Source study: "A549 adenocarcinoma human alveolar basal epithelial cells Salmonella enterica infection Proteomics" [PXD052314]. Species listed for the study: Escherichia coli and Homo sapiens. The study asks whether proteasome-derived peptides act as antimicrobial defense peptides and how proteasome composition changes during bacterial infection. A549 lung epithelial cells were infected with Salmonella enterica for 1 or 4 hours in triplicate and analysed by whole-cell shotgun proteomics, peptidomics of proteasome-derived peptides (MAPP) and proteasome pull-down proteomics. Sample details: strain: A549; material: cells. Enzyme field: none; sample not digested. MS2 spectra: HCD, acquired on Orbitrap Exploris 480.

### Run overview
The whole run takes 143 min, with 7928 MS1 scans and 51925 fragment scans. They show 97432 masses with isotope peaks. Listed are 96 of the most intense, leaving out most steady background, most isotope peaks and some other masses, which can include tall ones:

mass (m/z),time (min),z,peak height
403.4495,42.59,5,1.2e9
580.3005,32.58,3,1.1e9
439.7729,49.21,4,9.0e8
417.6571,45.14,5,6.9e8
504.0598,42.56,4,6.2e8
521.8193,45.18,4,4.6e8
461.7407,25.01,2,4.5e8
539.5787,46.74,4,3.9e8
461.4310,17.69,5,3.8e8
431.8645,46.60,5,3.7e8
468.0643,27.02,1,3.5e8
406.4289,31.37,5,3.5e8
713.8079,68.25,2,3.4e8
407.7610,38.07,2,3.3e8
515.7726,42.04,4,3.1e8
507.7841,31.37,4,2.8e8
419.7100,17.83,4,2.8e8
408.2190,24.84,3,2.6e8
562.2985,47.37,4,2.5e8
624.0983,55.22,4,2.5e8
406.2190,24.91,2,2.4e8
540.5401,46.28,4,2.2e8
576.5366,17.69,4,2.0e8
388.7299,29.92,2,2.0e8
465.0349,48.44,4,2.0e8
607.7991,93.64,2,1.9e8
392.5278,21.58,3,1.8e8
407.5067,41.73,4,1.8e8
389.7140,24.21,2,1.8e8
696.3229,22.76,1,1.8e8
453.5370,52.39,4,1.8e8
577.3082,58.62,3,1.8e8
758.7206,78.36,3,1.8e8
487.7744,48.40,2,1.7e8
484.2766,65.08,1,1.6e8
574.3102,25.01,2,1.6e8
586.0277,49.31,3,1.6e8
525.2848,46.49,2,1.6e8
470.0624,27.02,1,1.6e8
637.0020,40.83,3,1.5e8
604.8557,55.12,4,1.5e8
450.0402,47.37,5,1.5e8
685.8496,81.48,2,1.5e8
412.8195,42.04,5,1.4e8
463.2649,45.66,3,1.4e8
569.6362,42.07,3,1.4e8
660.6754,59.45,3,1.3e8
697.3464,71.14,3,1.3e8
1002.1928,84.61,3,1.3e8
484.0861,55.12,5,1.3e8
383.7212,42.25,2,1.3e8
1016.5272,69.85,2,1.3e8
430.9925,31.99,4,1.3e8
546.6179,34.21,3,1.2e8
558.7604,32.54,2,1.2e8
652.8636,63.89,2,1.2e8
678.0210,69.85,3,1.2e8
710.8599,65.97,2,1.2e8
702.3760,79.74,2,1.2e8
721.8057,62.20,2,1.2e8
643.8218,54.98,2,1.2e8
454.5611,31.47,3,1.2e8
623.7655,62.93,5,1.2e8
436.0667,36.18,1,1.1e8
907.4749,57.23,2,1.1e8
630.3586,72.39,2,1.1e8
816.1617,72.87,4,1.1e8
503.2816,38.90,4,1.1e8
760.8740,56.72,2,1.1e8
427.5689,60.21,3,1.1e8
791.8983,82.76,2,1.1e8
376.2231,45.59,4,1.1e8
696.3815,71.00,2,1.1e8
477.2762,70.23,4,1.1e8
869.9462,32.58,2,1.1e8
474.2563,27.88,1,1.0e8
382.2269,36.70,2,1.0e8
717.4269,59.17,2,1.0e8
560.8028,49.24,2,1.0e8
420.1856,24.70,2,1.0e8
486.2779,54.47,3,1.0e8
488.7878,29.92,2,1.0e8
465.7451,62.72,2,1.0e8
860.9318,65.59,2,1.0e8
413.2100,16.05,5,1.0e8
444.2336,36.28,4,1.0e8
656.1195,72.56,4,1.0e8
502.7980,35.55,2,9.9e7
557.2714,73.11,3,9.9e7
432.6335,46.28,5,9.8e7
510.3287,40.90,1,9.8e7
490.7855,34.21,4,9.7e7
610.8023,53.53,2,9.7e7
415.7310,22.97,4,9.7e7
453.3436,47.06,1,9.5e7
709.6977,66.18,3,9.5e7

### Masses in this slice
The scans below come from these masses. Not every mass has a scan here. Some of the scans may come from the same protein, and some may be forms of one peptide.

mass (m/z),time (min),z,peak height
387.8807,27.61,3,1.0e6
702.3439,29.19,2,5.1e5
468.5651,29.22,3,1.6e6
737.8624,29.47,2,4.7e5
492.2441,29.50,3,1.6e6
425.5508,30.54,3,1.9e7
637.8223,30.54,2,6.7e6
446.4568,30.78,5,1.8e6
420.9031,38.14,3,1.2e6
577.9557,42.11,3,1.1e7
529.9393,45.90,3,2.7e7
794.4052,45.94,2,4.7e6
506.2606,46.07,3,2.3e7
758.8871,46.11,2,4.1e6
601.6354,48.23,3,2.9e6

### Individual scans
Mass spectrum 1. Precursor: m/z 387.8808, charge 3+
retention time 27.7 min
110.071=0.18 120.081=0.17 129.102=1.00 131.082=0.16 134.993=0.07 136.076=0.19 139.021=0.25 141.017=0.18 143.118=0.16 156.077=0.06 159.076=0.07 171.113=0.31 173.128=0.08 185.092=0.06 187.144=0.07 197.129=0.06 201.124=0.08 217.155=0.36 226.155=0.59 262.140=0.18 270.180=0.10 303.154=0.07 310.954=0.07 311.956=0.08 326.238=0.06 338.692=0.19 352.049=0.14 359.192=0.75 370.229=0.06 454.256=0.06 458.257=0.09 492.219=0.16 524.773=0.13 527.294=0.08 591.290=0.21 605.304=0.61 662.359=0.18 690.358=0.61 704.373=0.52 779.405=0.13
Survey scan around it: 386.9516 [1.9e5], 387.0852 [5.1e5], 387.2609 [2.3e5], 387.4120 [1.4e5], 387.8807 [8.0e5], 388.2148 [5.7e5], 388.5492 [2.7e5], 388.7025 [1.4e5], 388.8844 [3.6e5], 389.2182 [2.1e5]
Match: LYRGDVVPKD
How sure: 98%
Annotated peaks:
imm(Y)	136.076
y2	262.140
b5^2+	303.154
y3	359.192
y4	458.257
int YRGD	492.219
y9^2+	524.773
b5	605.304
b6	704.373

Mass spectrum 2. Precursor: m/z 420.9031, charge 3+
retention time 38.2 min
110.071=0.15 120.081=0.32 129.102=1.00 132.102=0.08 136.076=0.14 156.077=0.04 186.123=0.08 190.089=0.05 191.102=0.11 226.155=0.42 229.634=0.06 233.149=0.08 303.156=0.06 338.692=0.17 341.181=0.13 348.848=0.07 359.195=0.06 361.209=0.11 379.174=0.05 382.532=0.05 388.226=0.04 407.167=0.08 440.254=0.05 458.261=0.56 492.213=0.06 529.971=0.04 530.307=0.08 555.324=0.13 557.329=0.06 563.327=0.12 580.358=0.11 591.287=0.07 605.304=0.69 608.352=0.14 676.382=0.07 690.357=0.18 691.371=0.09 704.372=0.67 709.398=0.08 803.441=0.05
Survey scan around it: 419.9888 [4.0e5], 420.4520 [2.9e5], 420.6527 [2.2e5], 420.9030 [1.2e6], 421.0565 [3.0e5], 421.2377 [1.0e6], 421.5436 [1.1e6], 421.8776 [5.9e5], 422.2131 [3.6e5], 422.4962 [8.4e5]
Compared with scan 1, the neutral mass is about 99.07 Da heavier. The peaks in common include that scan's b5, b5^2+ and b6. Moved by the same mass: that scan's y2 to 361.209 (y3 here), y3 to 458.261 (y4 here), y4 to 557.329 (y5 here).
Match: LYRGDVVPKDV
How sure: 90%
Annotated peaks:
imm(Y)	136.076
y4^2+	229.634
b5^2+	303.156
int PKD	341.181
y3	361.209
y4-H2O	440.254
y4	458.261
y5	557.329
b5	605.304
a6	676.382
b6	704.372
b7	803.441

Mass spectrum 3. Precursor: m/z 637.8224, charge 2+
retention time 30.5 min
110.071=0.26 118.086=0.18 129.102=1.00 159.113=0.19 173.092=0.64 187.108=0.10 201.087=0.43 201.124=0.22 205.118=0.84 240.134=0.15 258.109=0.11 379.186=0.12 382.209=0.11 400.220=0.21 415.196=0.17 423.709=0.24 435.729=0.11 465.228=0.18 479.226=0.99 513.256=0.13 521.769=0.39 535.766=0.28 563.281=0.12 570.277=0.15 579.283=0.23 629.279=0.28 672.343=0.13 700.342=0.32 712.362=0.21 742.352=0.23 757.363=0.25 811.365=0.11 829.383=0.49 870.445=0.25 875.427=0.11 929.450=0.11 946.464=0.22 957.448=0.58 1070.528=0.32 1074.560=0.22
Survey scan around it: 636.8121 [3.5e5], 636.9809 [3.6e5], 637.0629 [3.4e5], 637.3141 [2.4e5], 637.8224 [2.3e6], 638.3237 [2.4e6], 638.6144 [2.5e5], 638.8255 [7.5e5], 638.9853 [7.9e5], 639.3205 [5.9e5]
Match: AEKAYHEQLSV
How sure: 99%
Annotated peaks:
imm(H)	110.071
y1	118.086
a2	173.092
y2-H2O	187.108
b2	201.087
int LS	201.124
y2	205.118
int EQ	258.109
b4-H2O	382.209
b4	400.220
b7^2+	415.196
b8^2+	479.226
b9^2+	535.766
b5	563.281
b10-H2O^2+	570.277
b10^2+	579.283
a6	672.343
b6	700.342
y6	712.362
b7	829.383
y7	875.427
a8	929.450
y8	946.464
b8	957.448
b9	1070.528
y9	1074.560

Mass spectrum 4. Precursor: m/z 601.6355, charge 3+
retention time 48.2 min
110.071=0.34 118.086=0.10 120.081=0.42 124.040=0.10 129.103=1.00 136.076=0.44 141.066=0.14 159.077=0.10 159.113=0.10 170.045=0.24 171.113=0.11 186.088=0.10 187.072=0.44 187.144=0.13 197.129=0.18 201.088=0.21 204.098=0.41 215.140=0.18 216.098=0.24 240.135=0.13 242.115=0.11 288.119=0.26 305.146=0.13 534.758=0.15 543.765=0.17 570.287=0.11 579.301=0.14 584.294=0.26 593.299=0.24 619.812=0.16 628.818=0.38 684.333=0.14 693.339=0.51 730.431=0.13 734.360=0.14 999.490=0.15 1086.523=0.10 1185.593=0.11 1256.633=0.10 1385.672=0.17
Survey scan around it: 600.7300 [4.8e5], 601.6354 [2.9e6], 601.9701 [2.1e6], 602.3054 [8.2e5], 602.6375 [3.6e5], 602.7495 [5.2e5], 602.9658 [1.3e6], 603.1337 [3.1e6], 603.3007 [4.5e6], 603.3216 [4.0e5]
Match: EKAYHEQLSVAEITNA
How sure: 90%
Annotated peaks:
imm(H)	110.071
imm(Y)	136.076
int VA	171.113
y2-H2O	186.088
y2-NH3	187.072
int IT-CO	187.144
int IT-H2O	197.129
int AE	201.088
y2	204.098
int IT	215.140
int TN	216.098
b2-H2O	240.135
y3-NH3	288.119
y3	305.146
b9-H2O^2+	534.758
b9^2+	543.765
b10-H2O^2+	584.294
b10^2+	593.299
b11-H2O^2+	619.812
b11^2+	628.818
b12-H2O^2+	684.333
b12^2+	693.339
b8	999.490
b9	1086.523
b10	1185.593
b11	1256.633
b12	1385.672

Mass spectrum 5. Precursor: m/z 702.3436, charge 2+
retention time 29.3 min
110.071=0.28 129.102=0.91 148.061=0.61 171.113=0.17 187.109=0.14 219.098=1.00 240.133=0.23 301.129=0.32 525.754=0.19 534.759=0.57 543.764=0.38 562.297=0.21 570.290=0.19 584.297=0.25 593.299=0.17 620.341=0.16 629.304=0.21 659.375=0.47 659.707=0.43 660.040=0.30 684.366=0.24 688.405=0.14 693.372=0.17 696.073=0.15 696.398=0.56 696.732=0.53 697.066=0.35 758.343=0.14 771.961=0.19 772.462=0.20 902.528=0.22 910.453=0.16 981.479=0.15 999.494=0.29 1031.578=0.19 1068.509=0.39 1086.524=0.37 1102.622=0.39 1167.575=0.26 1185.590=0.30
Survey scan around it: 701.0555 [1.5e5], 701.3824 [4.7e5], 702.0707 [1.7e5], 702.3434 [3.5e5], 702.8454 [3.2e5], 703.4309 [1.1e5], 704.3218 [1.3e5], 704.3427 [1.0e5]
Relative to scan 4, this peptide measures about 399.21 Da lighter. Recurring here: scan 4's b8, b9, b9^2+, b10 and b10^2+.
Match: EKAYHEQLSVAE
How sure: 98%
Annotated peaks:
imm(H)	110.071
y1	148.061
int VA	171.113
int SV	187.109
y2	219.098
b2-H2O	240.133
int YH	301.129
b9-H2O^2+	534.759
b9^2+	543.764
b10-H2O^2+	584.297
b10^2+	593.299
b5	629.304
b6	758.343
b8-H2O	981.479
b8	999.494
b9-H2O	1068.509
b9	1086.524
b10-H2O	1167.575
b10	1185.590

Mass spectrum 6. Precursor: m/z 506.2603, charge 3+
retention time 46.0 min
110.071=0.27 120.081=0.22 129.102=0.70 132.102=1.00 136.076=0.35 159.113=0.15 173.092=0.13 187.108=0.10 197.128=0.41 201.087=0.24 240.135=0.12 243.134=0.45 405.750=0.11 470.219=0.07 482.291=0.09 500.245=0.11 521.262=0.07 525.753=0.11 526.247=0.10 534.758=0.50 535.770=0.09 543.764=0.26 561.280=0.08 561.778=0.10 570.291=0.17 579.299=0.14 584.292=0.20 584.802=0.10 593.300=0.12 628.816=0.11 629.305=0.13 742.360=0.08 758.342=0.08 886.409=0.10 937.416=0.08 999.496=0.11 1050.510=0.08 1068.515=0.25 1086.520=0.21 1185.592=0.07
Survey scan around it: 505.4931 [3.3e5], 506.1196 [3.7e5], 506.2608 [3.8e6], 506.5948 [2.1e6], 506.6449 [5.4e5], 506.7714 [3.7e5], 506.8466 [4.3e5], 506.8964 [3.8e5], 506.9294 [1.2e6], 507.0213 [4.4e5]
Relative to scan 5, this peptide measures about 113.09 Da heavier. Recurring here: that scan's b5, b6, b8, b9, b9^2+, b10 and b10^2+.
Match: EKAYHEQLSVAEI
How sure: 98%
Annotated peaks:
imm(H)	110.071
y1	132.102
imm(Y)	136.076
int SV-CO	159.113
int AE-CO	173.092
int SV	187.108
int AE	201.087
b2-H2O	240.135
y2-H2O	243.134
b8^2+	500.245
b9-H2O^2+	534.758
b9^2+	543.764
b10-H2O^2+	584.292
b10^2+	593.300
b11^2+	628.816
b5	629.305
b6	758.342
b7	886.409
b8	999.496
b9-H2O	1068.515
b9	1086.520
b10	1185.592

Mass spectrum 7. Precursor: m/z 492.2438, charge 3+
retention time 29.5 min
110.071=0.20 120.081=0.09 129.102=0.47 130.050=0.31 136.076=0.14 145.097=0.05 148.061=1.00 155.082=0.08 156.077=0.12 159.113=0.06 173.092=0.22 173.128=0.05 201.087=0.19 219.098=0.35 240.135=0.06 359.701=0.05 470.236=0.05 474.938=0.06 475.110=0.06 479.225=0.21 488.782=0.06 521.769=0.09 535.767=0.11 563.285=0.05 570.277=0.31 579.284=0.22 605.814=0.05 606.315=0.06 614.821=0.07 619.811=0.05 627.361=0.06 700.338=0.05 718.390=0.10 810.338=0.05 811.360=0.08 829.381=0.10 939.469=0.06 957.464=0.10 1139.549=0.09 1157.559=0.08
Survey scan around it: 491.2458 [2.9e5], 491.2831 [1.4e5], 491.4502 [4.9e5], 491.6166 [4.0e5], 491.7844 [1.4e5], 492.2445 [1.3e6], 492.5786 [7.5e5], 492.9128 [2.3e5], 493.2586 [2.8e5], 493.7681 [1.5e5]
Compared with scan 5, this peptide measures about 71.04 Da heavier. The peaks in common include that scan's y1 and y2. Moved by the same mass, divided by the ion's charge: scan 5's b5 to 700.338 (b6 here), b6 to 829.381 (b7 here), b9 to 1157.559 (b10 here), b9^2+ to 579.284 (b10^2+ here).
Match: AEKAYHEQLSVAE
How sure: 99%
Annotated peaks:
imm(H)	110.071
y1-H2O	130.050
imm(Y)	136.076
y1	148.061
a2	173.092
b2	201.087
y2	219.098
b8^2+	479.225
b9^2+	535.767
b5	563.285
b10-H2O^2+	570.277
b10^2+	579.284
b11-H2O^2+	619.811
b6	700.338
b7	829.381
b10-H2O	1139.549
b10	1157.559

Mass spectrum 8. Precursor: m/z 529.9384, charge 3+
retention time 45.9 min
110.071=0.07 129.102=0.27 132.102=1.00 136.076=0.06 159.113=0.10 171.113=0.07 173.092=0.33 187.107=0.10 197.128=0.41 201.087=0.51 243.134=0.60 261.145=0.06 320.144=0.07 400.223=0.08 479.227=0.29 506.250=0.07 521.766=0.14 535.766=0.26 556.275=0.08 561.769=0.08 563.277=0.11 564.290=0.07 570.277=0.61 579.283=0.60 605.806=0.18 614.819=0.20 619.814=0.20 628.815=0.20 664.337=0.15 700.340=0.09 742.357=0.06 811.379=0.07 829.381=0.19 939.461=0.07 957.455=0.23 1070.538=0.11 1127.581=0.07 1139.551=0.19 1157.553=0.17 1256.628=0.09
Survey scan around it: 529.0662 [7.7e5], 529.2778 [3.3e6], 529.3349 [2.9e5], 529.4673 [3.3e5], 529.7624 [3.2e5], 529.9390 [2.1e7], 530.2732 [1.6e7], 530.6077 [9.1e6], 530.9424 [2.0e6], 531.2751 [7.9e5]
Compared with scan 6, this peptide measures about 71.03 Da heavier. The peaks in common include scan 6's y1. Shifted by that mass, divided by the ion's charge: scan 6's b5 to 700.340 (b6 here), b6 to 829.381 (b7 here), b7 to 957.455 (b8 here), b8 to 1070.538 (b9 here), b8^2+ to 535.766 (b9^2+ here).
Match: AEKAYHEQLSVAEI
How sure: 99%
Annotated peaks:
imm(H)	110.071
y1	132.102
imm(Y)	136.076
int SV-CO	159.113
int VA	171.113
a2	173.092
int SV	187.107
b2	201.087
y2-H2O	243.134
y2	261.145
b4	400.223
b8^2+	479.227
b9^2+	535.766
b5	563.277
b10-H2O^2+	570.277
b10^2+	579.283
b11-H2O^2+	619.814
b11^2+	628.815
b12^2+	664.337
b6	700.340
b7-H2O	811.379
b7	829.381
b8	957.455
b9	1070.538
b10-H2O	1139.551
b10	1157.553
b11	1256.628

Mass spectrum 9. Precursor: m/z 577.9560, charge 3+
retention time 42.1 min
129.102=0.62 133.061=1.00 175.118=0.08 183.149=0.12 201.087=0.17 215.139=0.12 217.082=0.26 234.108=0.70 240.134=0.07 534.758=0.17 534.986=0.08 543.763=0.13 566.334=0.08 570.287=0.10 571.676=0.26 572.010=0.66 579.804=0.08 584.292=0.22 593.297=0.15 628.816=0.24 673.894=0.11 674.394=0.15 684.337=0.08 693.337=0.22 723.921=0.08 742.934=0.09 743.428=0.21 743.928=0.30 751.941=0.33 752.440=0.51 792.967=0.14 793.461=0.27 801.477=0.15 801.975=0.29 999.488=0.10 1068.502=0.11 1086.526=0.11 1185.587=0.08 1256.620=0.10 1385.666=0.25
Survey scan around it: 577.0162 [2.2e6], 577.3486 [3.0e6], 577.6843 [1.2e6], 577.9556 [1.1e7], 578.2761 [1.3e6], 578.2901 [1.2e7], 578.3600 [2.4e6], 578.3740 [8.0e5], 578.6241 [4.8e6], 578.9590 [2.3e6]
Compared with scan 4, the neutral mass is about 71.04 Da lighter. Shared peaks include scan 4's b9, b9^2+, b10, b10^2+, b11, b11^2+, b12 and b12^2+. Moved by the same mass: that scan's y2 to 133.061 (y1 here), y3 to 234.108 (y2 here).
Match: EKAYHEQLSVAEITN
How sure: 98%
Annotated peaks:
y1	133.061
int AE	201.087
int IT	215.139
y2-NH3	217.082
y2	234.108
b2-H2O	240.134
b9-H2O^2+	534.758
b9^2+	543.763
b10-H2O^2+	584.292
b10^2+	593.297
b11^2+	628.816
b12-H2O^2+	684.337
b12^2+	693.337
b8	999.488
b9-H2O	1068.502
b9	1086.526
b10	1185.587
b11	1256.620
b12	1385.666

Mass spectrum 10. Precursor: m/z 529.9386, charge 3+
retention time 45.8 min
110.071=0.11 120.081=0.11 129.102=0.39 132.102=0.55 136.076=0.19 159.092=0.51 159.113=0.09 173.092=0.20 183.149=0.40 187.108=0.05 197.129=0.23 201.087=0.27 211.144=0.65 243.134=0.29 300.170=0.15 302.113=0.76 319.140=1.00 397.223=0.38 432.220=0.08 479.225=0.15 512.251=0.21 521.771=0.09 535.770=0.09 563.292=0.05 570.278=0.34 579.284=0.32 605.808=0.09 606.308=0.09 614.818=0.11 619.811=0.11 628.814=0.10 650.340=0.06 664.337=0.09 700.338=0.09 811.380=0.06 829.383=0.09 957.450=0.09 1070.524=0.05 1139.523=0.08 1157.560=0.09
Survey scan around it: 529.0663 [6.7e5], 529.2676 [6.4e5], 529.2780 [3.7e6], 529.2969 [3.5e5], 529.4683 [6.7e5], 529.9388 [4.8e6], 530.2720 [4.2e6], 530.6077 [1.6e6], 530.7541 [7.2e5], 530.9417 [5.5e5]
Same precursor as scan 8 and at about the same time. The peaks in common include scan 8's b8^2+, b9, b9^2+, b10, b10^2+, b11^2+, b12^2+ and y1.
Match: AEKAYHEQLSVAEI
How sure: 99%
Annotated peaks:
imm(H)	110.071
y1	132.102
imm(Y)	136.076
a2	173.092
b2	201.087
y2-H2O	243.134
b8^2+	479.225
b9^2+	535.770
b10-H2O^2+	570.278
b10^2+	579.284
b11-H2O^2+	619.811
b11^2+	628.814
b12^2+	664.337
b6	700.338
b7-H2O	811.380
b7	829.383
b8	957.450
b9	1070.524
b10	1157.560

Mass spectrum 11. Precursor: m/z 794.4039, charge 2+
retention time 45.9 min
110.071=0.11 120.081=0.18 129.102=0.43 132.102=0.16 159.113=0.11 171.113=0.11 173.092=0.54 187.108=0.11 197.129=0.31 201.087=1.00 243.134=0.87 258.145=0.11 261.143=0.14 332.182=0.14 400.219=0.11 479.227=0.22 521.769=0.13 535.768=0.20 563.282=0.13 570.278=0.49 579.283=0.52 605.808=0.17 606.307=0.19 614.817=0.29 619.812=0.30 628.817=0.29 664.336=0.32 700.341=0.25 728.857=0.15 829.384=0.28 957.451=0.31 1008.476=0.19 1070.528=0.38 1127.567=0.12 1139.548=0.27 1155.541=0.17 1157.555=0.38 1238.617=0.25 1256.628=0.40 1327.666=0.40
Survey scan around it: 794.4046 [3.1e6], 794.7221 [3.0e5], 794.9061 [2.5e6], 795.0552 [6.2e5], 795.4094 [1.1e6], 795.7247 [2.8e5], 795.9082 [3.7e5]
The same neutral mass as scan 8, in a different charge state and at about the same time. The peaks in common include that scan's b9^2+, b10, b10^2+, b11, b11^2+, b12^2+, y1 and y2.
Match: AEKAYHEQLSVAEI
How sure: 99%
Annotated peaks:
imm(H)	110.071
y1	132.102
int SV-CO	159.113
int VA	171.113
a2	173.092
int SV	187.108
b2	201.087
y2-H2O	243.134
int EK	258.145
y2	261.143
y3	332.182
b4	400.219
b8^2+	479.227
b9^2+	535.768
b5	563.282
b10-H2O^2+	570.278
b10^2+	579.283
b11-H2O^2+	619.812
b11^2+	628.817
b12^2+	664.336
b6	700.341
b13^2+	728.857
b7	829.384
b8	957.451
b9	1070.528
b10-H2O	1139.548
b10	1157.555
b11-H2O	1238.617
b11	1256.628
b12	1327.666

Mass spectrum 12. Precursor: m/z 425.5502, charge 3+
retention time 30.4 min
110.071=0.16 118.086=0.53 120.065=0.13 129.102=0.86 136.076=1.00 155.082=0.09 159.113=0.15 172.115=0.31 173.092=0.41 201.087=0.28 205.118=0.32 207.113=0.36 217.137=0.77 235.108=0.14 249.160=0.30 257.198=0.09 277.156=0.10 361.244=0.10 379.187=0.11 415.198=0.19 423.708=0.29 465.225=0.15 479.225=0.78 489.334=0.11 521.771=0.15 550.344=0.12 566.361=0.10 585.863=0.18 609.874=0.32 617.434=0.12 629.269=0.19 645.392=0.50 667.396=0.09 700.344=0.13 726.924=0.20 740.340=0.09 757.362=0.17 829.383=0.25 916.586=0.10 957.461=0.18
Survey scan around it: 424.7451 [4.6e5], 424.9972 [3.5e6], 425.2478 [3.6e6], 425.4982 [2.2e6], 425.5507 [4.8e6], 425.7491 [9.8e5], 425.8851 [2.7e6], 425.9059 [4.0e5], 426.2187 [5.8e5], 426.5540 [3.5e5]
Same neutral mass as scan 3, in a different charge state and at about the same time. Shared peaks include scan 3's b2, b6, b7, b7^2+, b8^2+, y1 and y2.
Match: AEKAYHEQLSV
How sure: 99%
Annotated peaks:
imm(H)	110.071
y1	118.086
imm(Y)	136.076
a2	173.092
b2	201.087
y2	205.118
int AY-CO	207.113
int AY	235.108
b7^2+	415.198
y8-NH3^2+	465.225
b8^2+	479.225
b6	700.344
b7	829.383

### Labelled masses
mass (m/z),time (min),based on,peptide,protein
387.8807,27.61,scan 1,LYRGDVVPKD,TUBA1B (or a close relative)
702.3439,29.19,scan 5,EKAYHEQLSVAE,TUBA1B (or a close relative)
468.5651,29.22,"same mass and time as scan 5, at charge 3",EKAYHEQLSVAE,TUBA1B (or a close relative)
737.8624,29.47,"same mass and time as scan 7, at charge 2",AEKAYHEQLSVAE,TUBA1B (or a close relative)
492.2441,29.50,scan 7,AEKAYHEQLSVAE,TUBA1B (or a close relative)
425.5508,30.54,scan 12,AEKAYHEQLSV,TUBA1B (or a close relative)
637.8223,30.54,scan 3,AEKAYHEQLSV,TUBA1B (or a close relative)
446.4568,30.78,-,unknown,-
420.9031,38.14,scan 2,LYRGDVVPKDV,TUBA1B (or a close relative)
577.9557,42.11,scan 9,EKAYHEQLSVAEITN,TUBA1B (or a close relative)
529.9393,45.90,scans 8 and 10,AEKAYHEQLSVAEI,TUBA1B (or a close relative)
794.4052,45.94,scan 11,AEKAYHEQLSVAEI,TUBA1B (or a close relative)
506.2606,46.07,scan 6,EKAYHEQLSVAEI,TUBA1B (or a close relative)
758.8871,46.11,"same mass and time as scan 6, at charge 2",EKAYHEQLSVAEI,TUBA1B (or a close relative)
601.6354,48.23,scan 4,EKAYHEQLSVAEITNA,TUBA1B (or a close relative)

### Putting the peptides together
- Scans 1, 2, 3, 4, 5, 6, 7, 8, 9, 10, 11 and 12: 9 peptides of Tubulin alpha-1B chain (TUBA1B, P68363). These scans cover residues 278-294 and 318-328 of its 451 residues. Each could also come from a close relative.